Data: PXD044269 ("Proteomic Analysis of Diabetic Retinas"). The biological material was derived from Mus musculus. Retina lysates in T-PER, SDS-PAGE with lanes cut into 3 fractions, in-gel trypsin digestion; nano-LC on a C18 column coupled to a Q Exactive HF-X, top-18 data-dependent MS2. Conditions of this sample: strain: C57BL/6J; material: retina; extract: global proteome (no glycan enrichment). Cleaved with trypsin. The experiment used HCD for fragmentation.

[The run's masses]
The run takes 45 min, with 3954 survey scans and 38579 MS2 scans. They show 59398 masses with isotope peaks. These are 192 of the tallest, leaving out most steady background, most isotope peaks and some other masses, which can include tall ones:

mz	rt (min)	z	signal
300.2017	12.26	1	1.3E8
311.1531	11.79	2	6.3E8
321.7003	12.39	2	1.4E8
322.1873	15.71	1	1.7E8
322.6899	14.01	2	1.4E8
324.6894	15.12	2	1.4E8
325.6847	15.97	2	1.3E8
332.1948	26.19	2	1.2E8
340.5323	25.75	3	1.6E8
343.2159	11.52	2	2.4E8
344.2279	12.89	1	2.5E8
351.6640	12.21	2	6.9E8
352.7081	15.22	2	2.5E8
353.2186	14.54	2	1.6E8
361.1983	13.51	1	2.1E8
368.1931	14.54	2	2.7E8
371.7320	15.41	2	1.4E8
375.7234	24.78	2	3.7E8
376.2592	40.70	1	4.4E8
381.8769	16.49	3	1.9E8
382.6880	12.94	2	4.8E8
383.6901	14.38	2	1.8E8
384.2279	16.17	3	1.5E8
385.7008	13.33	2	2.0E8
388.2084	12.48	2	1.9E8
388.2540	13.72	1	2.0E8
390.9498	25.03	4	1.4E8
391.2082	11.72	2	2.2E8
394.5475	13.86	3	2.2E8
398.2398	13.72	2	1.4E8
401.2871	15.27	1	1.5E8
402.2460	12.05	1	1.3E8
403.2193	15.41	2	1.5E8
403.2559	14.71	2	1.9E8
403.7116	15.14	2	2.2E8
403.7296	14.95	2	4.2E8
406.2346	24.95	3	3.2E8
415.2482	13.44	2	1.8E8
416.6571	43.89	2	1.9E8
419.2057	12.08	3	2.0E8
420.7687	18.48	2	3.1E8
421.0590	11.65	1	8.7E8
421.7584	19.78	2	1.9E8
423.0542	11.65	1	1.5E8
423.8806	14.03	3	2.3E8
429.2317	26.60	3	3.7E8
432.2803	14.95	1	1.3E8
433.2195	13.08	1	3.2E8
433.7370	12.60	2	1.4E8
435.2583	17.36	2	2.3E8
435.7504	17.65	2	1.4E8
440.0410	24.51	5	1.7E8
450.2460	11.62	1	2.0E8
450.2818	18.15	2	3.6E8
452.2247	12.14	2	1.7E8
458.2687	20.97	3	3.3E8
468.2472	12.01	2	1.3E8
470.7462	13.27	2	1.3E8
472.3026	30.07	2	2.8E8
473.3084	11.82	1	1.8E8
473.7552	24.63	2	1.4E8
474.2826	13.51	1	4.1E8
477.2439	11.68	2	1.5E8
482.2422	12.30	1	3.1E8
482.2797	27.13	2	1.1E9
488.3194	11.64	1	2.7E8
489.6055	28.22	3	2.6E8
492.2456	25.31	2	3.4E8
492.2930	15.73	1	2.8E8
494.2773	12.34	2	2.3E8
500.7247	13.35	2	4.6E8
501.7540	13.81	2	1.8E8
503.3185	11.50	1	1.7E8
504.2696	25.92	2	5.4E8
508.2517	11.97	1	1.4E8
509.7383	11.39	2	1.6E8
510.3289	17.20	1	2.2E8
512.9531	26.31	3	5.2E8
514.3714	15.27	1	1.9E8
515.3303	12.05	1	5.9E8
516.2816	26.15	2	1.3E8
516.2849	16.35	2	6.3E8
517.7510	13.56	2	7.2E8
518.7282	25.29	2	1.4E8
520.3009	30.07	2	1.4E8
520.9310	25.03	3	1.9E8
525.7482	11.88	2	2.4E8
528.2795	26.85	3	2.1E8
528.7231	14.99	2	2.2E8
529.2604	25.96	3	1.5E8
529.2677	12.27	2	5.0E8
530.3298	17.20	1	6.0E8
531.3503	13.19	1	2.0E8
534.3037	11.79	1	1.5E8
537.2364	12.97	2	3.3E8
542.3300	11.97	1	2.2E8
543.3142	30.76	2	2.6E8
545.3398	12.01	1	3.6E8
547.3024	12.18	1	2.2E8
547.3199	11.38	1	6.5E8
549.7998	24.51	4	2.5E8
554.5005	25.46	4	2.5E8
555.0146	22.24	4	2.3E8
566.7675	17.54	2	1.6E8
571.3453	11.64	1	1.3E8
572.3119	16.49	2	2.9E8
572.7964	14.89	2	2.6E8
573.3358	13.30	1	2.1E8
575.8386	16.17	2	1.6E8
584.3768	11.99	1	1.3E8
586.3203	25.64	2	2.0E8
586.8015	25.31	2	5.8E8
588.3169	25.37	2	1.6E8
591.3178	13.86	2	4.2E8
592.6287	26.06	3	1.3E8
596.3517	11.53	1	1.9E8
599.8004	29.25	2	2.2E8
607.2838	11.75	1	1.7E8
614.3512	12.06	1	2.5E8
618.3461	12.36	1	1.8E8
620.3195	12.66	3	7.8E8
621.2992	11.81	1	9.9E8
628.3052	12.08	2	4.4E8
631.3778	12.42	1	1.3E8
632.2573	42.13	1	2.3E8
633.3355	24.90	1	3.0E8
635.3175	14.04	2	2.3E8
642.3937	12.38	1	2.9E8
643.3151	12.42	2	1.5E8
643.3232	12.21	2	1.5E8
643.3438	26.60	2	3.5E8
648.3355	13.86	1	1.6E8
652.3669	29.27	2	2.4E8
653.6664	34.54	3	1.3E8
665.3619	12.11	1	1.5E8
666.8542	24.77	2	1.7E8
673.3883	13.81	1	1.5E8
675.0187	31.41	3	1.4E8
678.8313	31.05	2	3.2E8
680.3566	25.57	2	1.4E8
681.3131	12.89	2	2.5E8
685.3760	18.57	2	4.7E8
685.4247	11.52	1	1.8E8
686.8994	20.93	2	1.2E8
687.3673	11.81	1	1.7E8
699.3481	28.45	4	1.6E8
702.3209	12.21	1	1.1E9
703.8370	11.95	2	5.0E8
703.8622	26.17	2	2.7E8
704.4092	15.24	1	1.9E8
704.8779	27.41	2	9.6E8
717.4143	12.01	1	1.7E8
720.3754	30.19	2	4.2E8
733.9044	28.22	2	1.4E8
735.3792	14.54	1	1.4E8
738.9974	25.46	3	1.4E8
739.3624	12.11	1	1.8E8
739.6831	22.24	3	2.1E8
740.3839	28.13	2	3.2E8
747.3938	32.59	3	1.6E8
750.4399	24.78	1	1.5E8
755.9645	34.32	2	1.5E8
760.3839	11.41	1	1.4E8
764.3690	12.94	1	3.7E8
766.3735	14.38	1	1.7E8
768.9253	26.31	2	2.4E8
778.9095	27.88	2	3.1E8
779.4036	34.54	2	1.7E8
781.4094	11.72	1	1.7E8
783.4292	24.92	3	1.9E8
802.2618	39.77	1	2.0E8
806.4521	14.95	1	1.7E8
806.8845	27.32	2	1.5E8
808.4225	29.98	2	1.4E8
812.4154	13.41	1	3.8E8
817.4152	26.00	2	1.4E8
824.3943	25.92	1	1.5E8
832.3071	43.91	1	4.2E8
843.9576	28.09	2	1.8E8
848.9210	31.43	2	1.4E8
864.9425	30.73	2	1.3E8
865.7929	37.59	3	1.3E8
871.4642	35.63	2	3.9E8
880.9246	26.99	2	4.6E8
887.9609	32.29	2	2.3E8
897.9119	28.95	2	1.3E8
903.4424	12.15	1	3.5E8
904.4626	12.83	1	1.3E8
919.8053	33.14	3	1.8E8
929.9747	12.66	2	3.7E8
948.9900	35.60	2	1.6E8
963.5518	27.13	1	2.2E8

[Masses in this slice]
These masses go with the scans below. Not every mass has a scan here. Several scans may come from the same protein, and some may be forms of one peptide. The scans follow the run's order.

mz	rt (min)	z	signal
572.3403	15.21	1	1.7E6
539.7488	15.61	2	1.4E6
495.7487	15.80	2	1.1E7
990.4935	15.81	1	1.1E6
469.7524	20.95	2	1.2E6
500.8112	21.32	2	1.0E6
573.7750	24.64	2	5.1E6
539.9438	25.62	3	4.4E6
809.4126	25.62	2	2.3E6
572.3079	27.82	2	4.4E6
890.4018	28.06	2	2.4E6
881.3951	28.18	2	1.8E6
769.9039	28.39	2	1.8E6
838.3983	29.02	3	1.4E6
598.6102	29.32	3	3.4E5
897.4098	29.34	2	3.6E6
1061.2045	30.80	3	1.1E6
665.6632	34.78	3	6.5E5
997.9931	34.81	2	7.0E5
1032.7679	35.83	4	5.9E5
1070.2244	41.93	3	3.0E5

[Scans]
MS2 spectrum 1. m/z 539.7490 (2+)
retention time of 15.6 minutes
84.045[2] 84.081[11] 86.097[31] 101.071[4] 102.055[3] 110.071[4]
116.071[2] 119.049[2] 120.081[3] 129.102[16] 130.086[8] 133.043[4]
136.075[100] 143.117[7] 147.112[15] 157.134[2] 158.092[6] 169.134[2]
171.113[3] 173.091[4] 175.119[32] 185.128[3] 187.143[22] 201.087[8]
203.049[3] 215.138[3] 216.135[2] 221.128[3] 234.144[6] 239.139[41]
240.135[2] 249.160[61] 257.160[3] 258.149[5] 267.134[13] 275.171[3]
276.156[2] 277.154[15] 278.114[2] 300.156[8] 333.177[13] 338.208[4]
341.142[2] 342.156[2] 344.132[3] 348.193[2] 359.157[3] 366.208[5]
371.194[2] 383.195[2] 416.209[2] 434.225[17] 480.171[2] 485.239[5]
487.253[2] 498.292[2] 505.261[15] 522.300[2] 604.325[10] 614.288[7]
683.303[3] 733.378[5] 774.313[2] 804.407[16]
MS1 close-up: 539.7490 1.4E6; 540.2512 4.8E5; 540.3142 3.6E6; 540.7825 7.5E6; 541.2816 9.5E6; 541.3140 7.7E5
Best candidate: M[+15.9949]E[-18.0106]LLEC[+57.0215]ASK (confidence 0.30) / M[+15.9949]ELLE[-18.0106]C[+57.0215]ASK (confidence 0.05) / something unlisted (confidence 0.65)
The peaks do not settle the modification site.
Labelled peaks (first sequence):
y1 +K: 147.11
y2 +S: 234.14
b4: 485.24
b5 +E: 614.29
b6 +C[+57.0215]: 774.31
y1-H2O: 129.10
y1-NH3: 130.09
y2-H2O: 216.14
E-H2O immonium: 84.05
K-NH3 immonium: 84.08
L/I immonium: 86.10
E immonium: 102.06
C(cam) immonium: 133.04

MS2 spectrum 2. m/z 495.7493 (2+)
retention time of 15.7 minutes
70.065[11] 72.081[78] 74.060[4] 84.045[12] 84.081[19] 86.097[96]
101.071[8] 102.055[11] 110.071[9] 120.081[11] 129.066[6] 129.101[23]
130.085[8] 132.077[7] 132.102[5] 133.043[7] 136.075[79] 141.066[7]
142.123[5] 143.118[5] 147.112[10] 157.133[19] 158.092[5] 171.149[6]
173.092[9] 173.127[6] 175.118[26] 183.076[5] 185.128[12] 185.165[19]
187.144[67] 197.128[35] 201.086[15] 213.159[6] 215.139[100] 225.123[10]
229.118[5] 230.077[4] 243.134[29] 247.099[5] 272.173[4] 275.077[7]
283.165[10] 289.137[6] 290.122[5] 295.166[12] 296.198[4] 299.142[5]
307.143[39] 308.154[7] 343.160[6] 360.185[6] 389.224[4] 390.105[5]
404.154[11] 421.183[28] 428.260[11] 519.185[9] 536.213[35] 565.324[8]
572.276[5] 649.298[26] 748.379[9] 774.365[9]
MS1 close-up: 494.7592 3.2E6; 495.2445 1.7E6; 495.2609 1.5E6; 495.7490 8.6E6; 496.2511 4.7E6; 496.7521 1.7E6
Best candidate: ELVLDNC[+57.0215]K (confidence 0.99)
Labelled peaks:
y1 +K: 147.11
y2 +C[+57.0215]: 307.14
y3 +N: 421.18
y4 +D: 536.21
y5 +L: 649.30
b2 +EL: 243.13
y1-H2O: 129.10
y1-NH3: 130.09
y2-NH3: 290.12
y3-NH3: 404.15
y4-NH3: 519.19
b2-H2O: 225.12
a1: 102.06
a2: 215.14
int. LV-CO: 185.17
int. LV: 213.16
int. LD: 229.12
int. DN: 230.08
int. LDN: 343.16
int. DNC[+57.0215]: 390.11
V immonium: 72.08
E-H2O immonium: 84.05
K-NH3 immonium: 84.08
L/I immonium: 86.10
C(cam) immonium: 133.04

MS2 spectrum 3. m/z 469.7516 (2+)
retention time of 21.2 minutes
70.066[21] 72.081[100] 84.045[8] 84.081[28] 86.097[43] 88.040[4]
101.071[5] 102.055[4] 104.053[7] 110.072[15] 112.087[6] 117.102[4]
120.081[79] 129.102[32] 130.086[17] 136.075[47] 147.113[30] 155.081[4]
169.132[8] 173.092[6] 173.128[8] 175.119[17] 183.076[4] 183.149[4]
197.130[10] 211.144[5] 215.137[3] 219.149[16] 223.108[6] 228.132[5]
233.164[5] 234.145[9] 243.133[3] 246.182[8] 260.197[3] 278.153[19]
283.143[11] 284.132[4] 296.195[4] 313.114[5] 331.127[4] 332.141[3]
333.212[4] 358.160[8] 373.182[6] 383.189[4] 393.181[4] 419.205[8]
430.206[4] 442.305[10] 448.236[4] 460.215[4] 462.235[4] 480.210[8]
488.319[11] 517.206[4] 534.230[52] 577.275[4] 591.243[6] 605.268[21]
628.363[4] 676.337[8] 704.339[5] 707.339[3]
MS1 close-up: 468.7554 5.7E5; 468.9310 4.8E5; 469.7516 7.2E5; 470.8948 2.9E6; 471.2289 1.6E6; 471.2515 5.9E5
Best candidate: EASYSLIR (confidence 0.50) / FYGEPVVK (confidence 0.10) / something unlisted (confidence 0.40)
Another sequence also explains some of the peaks.
Labelled peaks (first sequence):
y1 +R: 175.12
y4 +SLI: 488.32
b2-H2O: 183.08
a1: 102.06
a2: 173.09
E-H2O immonium: 84.05
L/I immonium: 86.10
R-NH3 immonium: 112.09
Y immonium: 136.08

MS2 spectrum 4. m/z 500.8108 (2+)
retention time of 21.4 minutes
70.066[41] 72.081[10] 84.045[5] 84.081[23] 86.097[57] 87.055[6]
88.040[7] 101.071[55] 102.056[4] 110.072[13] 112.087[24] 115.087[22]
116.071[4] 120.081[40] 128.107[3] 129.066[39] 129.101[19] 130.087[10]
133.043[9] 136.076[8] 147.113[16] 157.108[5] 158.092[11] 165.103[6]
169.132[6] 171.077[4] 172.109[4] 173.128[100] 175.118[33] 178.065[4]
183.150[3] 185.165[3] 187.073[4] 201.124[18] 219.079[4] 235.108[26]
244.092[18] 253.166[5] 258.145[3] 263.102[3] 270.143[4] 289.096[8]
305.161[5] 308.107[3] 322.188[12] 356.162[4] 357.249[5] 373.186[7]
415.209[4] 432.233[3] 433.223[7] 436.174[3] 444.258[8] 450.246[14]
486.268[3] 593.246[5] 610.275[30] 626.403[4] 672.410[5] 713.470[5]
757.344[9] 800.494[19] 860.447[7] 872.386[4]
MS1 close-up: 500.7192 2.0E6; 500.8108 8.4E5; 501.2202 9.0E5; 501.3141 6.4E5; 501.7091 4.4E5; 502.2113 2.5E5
Best candidate: SLQKKTPAK (confidence 0.60) / something unlisted (confidence 0.40)
Labelled peaks:
y1 +K: 147.11
y7: 800.49
b2 +SL: 201.12
y1-H2O: 129.10
y1-NH3: 130.09
a2: 173.13
int. TPA: 270.14
P immonium: 70.07
Q-NH3 immonium: 84.05
K-NH3 immonium: 84.08
L/I immonium: 86.10
Q immonium: 101.07

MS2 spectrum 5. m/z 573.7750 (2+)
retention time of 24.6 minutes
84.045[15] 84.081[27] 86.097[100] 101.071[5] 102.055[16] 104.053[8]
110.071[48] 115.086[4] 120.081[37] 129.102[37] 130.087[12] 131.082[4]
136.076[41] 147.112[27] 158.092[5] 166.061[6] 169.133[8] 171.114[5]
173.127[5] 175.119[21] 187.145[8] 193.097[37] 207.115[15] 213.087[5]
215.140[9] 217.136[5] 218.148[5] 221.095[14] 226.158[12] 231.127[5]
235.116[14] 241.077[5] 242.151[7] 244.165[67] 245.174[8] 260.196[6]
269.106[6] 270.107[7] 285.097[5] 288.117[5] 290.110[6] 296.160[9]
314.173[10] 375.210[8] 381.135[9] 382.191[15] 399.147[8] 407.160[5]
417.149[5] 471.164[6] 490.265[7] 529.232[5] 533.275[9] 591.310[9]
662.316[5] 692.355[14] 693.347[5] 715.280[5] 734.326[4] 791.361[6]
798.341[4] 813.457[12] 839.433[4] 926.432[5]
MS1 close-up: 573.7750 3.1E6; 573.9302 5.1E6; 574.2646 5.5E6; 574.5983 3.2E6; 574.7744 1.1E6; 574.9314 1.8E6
Best candidate: GYSFTTTAE[+14.0157]R (confidence 0.70) / something unlisted (confidence 0.30)
Labelled peaks:
y1 +R: 175.12
y4 +TAE[+14.0157]: 490.27
y5 +T: 591.31
y5^2+: 296.16
y6 +T: 692.36
y7 +F: 839.43
b2 +GY: 221.10
y1-NH3: 158.09
b3-H2O: 290.11
a2: 193.10
F immonium: 120.08
Y immonium: 136.08

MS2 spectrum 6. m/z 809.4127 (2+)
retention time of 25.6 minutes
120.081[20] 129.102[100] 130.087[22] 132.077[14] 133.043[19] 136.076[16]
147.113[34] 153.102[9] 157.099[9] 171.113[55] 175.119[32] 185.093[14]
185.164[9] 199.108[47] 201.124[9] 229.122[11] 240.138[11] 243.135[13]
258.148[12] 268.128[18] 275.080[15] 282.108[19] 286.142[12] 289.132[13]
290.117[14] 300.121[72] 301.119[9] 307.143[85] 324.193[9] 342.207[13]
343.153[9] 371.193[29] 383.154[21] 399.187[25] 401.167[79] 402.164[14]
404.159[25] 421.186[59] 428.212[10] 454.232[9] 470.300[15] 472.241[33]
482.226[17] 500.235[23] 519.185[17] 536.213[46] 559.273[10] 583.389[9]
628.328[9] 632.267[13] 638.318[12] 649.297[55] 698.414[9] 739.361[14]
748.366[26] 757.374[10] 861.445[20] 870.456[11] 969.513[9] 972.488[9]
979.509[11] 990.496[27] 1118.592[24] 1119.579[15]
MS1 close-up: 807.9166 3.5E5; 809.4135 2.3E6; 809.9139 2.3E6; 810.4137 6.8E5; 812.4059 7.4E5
Relative to scan 2, this peptide measures about 627.33 Da heavier. Shared peaks include scan 2's y1, y2, y3, y4 and y5. Shifted by that mass: that scan's b2 to 870.46 (b8 here).
Best candidate: TPSDVKELVLDNC[+57.0215]K (confidence 0.99)
Labelled peaks:
y1 +K: 147.11
y2 +C[+57.0215]: 307.14
y3 +N: 421.19
y4 +D: 536.21
y5 +L: 649.30
y6 +V: 748.37
y7 +L: 861.45
y8 +E: 990.50
y9 +K: 1118.59
b2 +TP: 199.11
b3 +S: 286.14
b4 +D: 401.17
b5 +V: 500.24
b6 +K: 628.33
b7 +E: 757.37
b8 +L: 870.46
y1-H2O: 129.10
y1-NH3: 130.09
y2-H2O: 289.13
y2-NH3: 290.12
y3-NH3: 404.16
y4-NH3: 519.19
y5-NH3: 632.27
y8-H2O: 972.49
b3-H2O: 268.13
b4-H2O: 383.15
b5-H2O: 482.23
b7-H2O: 739.36
a2: 171.11
a3: 258.15
a5: 472.24
int. PS: 185.09
int. EL: 243.14
int. NC[+57.0215]: 275.08
int. PSD-H2O: 282.11
int. PSD: 300.12
int. PSDV: 399.19
int. VKEL: 470.30
C(cam) immonium: 133.04

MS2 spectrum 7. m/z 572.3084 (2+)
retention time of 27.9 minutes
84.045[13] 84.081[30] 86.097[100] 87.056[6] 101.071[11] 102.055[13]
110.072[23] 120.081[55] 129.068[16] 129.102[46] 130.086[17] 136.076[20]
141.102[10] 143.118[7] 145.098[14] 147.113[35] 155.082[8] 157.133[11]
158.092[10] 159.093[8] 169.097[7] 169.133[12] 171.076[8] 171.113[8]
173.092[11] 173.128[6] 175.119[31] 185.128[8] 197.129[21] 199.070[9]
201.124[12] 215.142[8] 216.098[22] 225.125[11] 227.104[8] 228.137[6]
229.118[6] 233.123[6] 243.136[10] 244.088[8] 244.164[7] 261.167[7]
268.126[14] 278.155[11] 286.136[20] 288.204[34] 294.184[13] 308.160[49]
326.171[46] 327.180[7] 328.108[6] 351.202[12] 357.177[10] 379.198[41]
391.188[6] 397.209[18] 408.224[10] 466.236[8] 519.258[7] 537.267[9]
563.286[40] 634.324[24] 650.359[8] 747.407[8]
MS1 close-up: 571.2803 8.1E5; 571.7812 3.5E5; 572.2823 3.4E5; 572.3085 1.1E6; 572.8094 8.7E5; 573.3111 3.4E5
Best candidate: [-18.0106]-EITALAPSTMK (confidence 0.75) / something unlisted (confidence 0.25)
Labelled peaks:
y1 +K: 147.11
y2 +M: 278.16
y3 +T: 379.20
y4 +S: 466.24
y5 +P: 563.29
y6 +A: 634.32
y7 +L: 747.41
b2 +[-18.0106]-EI: 225.13
b3 +T: 326.17
b4 +A: 397.21
y1-H2O: 129.10
y1-NH3: 130.09
b3-H2O: 308.16
a1: 84.05
a2: 197.13
int. AP-CO: 141.10
int. TA-CO: 145.10
int. TA-H2O: 155.08
int. AL-CO: 157.13
int. AP: 169.10
int. TA: 173.09
int. AL: 185.13
int. APST: 357.18
K-NH3 immonium: 84.08
L/I immonium: 86.10
E immonium: 102.06

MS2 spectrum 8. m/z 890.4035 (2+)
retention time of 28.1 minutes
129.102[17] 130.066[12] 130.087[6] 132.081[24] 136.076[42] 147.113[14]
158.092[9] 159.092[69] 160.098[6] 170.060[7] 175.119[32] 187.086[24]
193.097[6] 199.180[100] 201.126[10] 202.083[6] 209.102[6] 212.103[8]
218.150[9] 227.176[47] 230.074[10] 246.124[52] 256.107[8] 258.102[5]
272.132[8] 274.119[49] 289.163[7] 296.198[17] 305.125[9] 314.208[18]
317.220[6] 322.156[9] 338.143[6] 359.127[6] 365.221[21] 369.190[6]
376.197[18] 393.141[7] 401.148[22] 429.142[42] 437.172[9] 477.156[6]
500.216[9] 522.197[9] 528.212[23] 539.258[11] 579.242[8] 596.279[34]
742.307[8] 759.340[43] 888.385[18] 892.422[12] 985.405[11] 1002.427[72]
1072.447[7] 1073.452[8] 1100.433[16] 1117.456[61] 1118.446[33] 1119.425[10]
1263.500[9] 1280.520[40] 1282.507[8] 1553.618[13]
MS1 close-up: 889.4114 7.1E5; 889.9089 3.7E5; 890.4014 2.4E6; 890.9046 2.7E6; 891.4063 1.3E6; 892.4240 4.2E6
Best candidate: LISWYDNEYGYSNR (confidence 0.99)
Labelled peaks:
y1 +R: 175.12
y2 +N: 289.16
y3 +S: 376.20
y4 +Y: 539.26
y5 +G: 596.28
y6 +Y: 759.34
y7 +E: 888.39
y8 +N: 1002.43
y9 +D: 1117.46
y10 +Y: 1280.52
y12 +SW: 1553.62
b2 +LI: 227.18
b3 +S: 314.21
b7: 892.42
y1-NH3: 158.09
y8-NH3: 985.41
y9-NH3: 1100.43
y10-NH3: 1263.50
b3-H2O: 296.20
a2: 199.18
int. SN: 202.08
int. SW-CO: 246.12
int. SW-H2O: 256.11
int. SW: 274.12
int. YDN: 393.14
Y immonium: 136.08
W immonium: 159.09

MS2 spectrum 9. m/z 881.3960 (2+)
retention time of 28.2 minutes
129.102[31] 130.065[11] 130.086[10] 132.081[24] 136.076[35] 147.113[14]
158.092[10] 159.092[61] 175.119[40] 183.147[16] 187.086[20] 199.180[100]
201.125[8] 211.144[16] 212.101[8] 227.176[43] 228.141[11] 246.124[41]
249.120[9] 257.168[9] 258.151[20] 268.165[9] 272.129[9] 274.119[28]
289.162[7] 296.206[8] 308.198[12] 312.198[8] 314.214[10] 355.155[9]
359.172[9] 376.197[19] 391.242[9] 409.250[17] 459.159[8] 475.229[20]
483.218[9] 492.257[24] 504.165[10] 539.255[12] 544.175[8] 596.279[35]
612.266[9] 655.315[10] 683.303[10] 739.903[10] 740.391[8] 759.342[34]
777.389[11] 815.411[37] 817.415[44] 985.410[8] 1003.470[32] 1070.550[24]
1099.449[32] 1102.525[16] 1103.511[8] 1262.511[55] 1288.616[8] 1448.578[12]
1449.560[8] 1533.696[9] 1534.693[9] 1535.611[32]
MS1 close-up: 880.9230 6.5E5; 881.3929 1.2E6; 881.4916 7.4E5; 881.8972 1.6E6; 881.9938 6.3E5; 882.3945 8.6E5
Against scan 8, this peptide measures about 18.02 Da lighter. Recurring here: that scan's b2, y1, y2, y3, y4, y5 and y6. Shifted by that mass: that scan's y9 to 1099.45, y10 to 1262.51, y12 to 1535.61.
Best candidate: LISWYD[-18.0106]NEYGYSNR (confidence 0.80) / LISWYDNE[-18.0106]YGYSNR (confidence 0.10)
The peaks do not settle the modification site.
Labelled peaks (first sequence):
y1 +R: 175.12
y2 +N: 289.16
y3 +S: 376.20
y4 +Y: 539.26
y5 +G: 596.28
y6 +Y: 759.34
y9 +D[-18.0106]NE: 1099.45
y10 +Y: 1262.51
y11 +W: 1448.58
y12 +S: 1535.61
b2 +LI: 227.18
b8: 1003.47
y1-NH3: 158.09
y3-NH3: 359.17
y8-NH3: 985.41
a2: 199.18
int. IS: 201.13
int. SW-CO: 246.12
int. SW: 274.12
Y immonium: 136.08
W immonium: 159.09

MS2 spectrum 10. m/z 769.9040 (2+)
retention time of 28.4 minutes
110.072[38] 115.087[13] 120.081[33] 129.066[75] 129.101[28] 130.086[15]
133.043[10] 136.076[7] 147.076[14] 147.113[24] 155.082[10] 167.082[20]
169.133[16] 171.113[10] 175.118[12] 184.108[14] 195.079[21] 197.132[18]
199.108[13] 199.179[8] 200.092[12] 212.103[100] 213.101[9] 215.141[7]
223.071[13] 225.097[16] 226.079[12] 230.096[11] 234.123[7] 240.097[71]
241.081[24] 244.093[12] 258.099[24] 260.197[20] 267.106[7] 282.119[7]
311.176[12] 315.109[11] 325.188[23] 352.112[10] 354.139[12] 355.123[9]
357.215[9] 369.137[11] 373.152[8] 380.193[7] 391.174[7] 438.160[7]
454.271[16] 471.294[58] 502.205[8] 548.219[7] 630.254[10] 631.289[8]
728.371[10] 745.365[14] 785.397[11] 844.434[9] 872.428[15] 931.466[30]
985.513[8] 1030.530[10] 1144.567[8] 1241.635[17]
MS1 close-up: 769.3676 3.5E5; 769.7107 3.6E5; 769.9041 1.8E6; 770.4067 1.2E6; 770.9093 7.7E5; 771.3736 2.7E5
Best candidate: VPTPNVSVVD[-18.0106]LTC[+57.0215]R (confidence 0.25) / VPTPNVSVVDLT[-18.0106]C[+57.0215]R (confidence 0.15) / something unlisted (confidence 0.60)
The peaks do not settle the modification site.
Labelled peaks (first sequence):
y1 +R: 175.12
y6: 745.37
y7 +V: 844.43
y8 +S: 931.47
y9 +V: 1030.53
y10 +N: 1144.57
y11 +P: 1241.64
b2 +VP: 197.13
a2: 169.13
C(cam) immonium: 133.04

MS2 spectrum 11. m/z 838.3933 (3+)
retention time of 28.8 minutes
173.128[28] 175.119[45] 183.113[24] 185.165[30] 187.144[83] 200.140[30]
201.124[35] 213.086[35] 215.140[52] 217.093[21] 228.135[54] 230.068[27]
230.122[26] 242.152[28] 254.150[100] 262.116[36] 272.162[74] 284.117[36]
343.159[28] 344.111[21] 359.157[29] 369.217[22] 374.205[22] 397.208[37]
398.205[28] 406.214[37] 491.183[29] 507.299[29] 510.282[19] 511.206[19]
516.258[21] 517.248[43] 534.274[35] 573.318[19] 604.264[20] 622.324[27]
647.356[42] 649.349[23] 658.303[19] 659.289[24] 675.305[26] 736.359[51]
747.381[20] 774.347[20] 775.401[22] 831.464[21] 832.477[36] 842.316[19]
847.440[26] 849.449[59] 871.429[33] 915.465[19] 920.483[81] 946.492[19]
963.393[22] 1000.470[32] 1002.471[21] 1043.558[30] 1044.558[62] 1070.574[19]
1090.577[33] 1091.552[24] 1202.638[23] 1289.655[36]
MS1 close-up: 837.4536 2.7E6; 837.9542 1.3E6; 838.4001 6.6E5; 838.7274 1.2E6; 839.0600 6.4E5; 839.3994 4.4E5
Best candidate: FNSNSHSSTFDAGAGIALNDNFVK (confidence 0.90)
Labelled peaks:
y4: 507.30
y4^2+: 254.15
y5 +D: 622.32
y6 +N: 736.36
y7 +L: 849.45
y8 +A: 920.48
y10 +GI: 1090.58
b2 +FN: 262.12

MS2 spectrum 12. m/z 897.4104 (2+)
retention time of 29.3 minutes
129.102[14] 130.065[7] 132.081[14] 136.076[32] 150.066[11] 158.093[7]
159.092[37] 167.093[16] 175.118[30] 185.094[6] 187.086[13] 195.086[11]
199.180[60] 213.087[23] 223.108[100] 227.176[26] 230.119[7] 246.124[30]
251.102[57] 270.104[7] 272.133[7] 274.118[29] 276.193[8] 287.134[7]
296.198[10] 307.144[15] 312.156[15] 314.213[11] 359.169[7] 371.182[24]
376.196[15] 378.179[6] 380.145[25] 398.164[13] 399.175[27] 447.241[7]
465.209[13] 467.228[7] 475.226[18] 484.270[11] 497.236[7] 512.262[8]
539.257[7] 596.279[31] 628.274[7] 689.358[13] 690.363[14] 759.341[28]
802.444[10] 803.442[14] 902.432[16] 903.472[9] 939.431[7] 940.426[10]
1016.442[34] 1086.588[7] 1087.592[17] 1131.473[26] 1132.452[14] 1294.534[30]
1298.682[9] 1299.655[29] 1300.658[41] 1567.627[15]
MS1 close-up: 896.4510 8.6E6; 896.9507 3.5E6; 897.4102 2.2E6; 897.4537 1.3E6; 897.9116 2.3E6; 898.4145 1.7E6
Against scan 8, the neutral mass is about 14.01 Da heavier. The peaks in common include that scan's b2, y1, y3, y4, y5 and y6. Shifted by that mass: that scan's y8 to 1016.44, y9 to 1131.47, y10 to 1294.53, y12 to 1567.63.
Best candidate: LISWYDNE[+14.0157]YGYSNR (confidence 0.90)
Labelled peaks:
y1 +R: 175.12
y3 +SN: 376.20
y4 +Y: 539.26
y5 +G: 596.28
y6 +Y: 759.34
y8 +NE[+14.0157]: 1016.44
y9 +D: 1131.47
y10 +Y: 1294.53
y12 +SW: 1567.63
b2 +LI: 227.18
y1-NH3: 158.09
y2-NH3: 272.13
y3-NH3: 359.17
b3-H2O: 296.20
a2: 199.18
Y immonium: 136.08
W immonium: 159.09

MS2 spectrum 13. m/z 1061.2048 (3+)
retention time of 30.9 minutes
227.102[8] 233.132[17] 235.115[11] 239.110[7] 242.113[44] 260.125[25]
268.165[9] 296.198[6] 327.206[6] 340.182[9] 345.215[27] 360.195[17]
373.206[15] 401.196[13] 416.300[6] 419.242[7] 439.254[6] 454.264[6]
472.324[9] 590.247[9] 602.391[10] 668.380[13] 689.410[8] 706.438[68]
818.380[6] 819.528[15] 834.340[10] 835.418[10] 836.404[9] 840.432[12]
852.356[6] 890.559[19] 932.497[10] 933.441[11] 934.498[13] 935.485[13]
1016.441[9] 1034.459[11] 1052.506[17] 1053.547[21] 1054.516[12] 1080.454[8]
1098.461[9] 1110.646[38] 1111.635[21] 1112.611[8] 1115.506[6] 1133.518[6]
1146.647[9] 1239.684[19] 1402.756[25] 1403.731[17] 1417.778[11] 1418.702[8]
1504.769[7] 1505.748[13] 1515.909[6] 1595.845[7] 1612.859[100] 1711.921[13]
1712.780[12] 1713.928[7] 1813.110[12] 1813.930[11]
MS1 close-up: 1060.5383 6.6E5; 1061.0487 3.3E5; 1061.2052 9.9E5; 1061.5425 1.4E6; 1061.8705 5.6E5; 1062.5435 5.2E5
Best candidate: unidentified

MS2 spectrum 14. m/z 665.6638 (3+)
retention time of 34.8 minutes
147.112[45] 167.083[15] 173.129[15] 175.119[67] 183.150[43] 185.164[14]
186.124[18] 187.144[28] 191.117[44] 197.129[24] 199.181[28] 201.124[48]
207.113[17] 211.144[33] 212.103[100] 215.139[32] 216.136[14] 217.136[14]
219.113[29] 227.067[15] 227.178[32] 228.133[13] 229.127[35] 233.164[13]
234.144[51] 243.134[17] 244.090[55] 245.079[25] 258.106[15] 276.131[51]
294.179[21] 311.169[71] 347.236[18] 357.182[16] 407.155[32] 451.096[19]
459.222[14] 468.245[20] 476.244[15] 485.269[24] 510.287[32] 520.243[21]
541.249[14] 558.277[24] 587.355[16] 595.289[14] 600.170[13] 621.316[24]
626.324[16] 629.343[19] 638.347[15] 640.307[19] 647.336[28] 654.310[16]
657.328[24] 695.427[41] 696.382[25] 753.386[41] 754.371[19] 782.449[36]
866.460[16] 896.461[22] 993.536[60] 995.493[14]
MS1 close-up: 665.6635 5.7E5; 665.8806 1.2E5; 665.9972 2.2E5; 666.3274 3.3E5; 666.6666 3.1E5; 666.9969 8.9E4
Best candidate: AFGAPNVVEDEIDQYLSK (confidence 0.99)
Labelled peaks:
y1 +K: 147.11
y2 +S: 234.14
y4 +YL: 510.29
y5 +Q: 638.35
y6 +D: 753.39
y7 +I: 866.46
y8 +E: 995.49
b2 +AF: 219.11
b3 +G: 276.13
b6 +APN: 558.28
b7 +V: 657.33
y2-H2O: 216.14
y5-NH3: 621.32
y5-NH3^2+: 311.17
b6-NH3: 541.25
b7-NH3: 640.31
a2: 191.12
int. DQY: 407.16
int. PNVVED: 654.31

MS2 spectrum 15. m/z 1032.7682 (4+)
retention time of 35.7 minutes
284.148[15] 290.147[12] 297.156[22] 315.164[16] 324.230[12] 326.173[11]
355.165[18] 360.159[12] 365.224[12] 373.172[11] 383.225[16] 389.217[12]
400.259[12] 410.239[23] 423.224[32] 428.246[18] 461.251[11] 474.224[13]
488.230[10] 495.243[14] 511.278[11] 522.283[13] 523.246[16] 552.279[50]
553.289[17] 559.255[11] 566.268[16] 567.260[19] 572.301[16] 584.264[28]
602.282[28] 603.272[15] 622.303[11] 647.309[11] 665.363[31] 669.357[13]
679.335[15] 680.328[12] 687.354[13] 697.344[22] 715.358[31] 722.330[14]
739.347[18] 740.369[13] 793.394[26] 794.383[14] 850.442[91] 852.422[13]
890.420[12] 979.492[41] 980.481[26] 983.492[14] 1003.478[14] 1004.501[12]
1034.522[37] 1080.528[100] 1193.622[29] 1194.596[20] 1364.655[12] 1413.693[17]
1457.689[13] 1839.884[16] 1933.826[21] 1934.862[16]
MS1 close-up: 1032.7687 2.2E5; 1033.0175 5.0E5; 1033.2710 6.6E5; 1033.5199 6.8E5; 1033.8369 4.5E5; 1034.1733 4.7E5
Best candidate: N[+0.9840]GSITQIPILTM[+15.9949]PNDDITHPIPDLTGYITEGQIYVDR (confidence 0.90)
Labelled peaks:
y2 +DR: 290.15
y3 +V: 389.22
y4 +Y: 552.28
y5 +I: 665.36
y7 +GQ: 850.44
y8 +E: 979.49
y9 +T: 1080.53
y10 +I: 1193.62
y12 +GY: 1413.69
y16: 1839.88
b4: 373.17
b5 +T: 474.22
b6 +Q: 602.28
b7 +I: 715.36
y24-NH3^2+: 1364.66
b4-H2O: 355.17
b6-H2O: 584.26
b7-H2O: 697.34
int. IPI: 324.23
int. IPD: 326.17
int. PIPD: 423.22
int. PDLTGY: 647.31

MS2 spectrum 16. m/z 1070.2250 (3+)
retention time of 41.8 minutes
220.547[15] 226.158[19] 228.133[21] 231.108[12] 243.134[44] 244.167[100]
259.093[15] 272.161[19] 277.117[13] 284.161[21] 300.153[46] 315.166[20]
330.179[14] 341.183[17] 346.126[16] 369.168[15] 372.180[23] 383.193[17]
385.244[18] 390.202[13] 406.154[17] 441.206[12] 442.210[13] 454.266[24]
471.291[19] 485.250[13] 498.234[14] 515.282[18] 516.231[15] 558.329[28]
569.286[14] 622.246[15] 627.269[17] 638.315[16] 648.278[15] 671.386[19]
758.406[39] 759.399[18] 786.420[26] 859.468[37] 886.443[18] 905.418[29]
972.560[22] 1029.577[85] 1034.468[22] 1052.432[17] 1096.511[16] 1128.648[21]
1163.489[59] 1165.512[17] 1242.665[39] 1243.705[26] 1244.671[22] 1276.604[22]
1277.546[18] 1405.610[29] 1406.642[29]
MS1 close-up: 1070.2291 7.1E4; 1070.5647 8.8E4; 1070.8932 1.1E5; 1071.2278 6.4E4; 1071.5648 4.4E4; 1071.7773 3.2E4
Best candidate: IEGLTDEFEELEFLSTINVGLTSISNLPK (confidence 0.90)
Labelled peaks:
y2 +PK: 244.17
y4 +NL: 471.29
y5 +S: 558.33
y8 +TSI: 859.47
y9 +L: 972.56
y10 +G: 1029.58
y11 +V: 1128.65
b2 +IE: 243.13
b3 +G: 300.15
b8: 905.42
b9 +E: 1034.47
b10 +E: 1163.49
b11 +L: 1276.60
b12 +E: 1405.61
y4-NH3: 454.27
a3: 272.16
int. IN: 228.13
int. EF: 277.12
int. ISN: 315.17
int. LEF: 390.20
int. EFE: 406.15

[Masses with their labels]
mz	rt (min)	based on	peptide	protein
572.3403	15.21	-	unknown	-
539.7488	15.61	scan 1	M[+15.9949]E[-18.0106]LLEC[+57.0215]ASK (only a guess)	Rs1, if the peptide is right
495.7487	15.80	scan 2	ELVLDNC[+57.0215]K	Anp32a (or a close relative)
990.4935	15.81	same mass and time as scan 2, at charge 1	ELVLDNC[+57.0215]K	Anp32a (or a close relative)
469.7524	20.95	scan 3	EASYSLIR (only a guess)	Hp1bp3, if the peptide is right
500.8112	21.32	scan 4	SLQKKTPAK (uncertain)	Hp1bp3, if the peptide is right
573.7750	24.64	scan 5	GYSFTTTAE[+14.0157]R (uncertain)	Actg1 (or a close relative), if the peptide is right
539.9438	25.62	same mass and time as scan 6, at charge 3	TPSDVKELVLDNC[+57.0215]K	Anp32a
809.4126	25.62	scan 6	TPSDVKELVLDNC[+57.0215]K	Anp32a
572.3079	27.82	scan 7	[-18.0106]-EITALAPSTMK (uncertain)	Actg1 (or a close relative), if the peptide is right
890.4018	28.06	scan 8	LISWYDNEYGYSNR	Gapdh
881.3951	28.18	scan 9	LISWYD[-18.0106]NEYGYSNR (site uncertain)	Gapdh
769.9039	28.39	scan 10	VPTPNVSVVD[-18.0106]LTC[+57.0215]R (only a guess)	Gapdh (or a close relative), if the peptide is right
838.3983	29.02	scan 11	FNSNSHSSTFDAGAGIALNDNFVK	Gapdh
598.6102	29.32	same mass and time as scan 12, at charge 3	LISWYDNE[+14.0157]YGYSNR	Gapdh
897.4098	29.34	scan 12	LISWYDNE[+14.0157]YGYSNR	Gapdh
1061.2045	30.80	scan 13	unknown	-
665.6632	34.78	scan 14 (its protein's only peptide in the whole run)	AFGAPNVVEDEIDQYLSK	Nploc4 (rests on one peptide)
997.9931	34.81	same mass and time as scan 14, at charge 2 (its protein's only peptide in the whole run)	AFGAPNVVEDEIDQYLSK	Nploc4 (rests on one peptide)
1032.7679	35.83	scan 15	N[+0.9840]GSITQIPILTM[+15.9949]PNDDITHPIPDLTGYITEGQIYVDR	Atp6v1b2
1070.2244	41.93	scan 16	IEGLTDEFEELEFLSTINVGLTSISNLPK	Anp32a

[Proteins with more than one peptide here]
- Scans 2, 6 and 16: 3 peptides of Acidic leucine-rich nuclear phosphoprotein 32 family member A (Anp32a, O35381). These scans cover residues 15-28 and 34-62 of its 247 residues. 1 of the peptides could also come from a close relative.
- Scans 8, 9, 11 and 12: 2 peptides of Glyceraldehyde-3-phosphate dehydrogenase (Gapdh, P16858). These scans cover residues 284-321 of its 333 residues. Scan 10 may belong here too.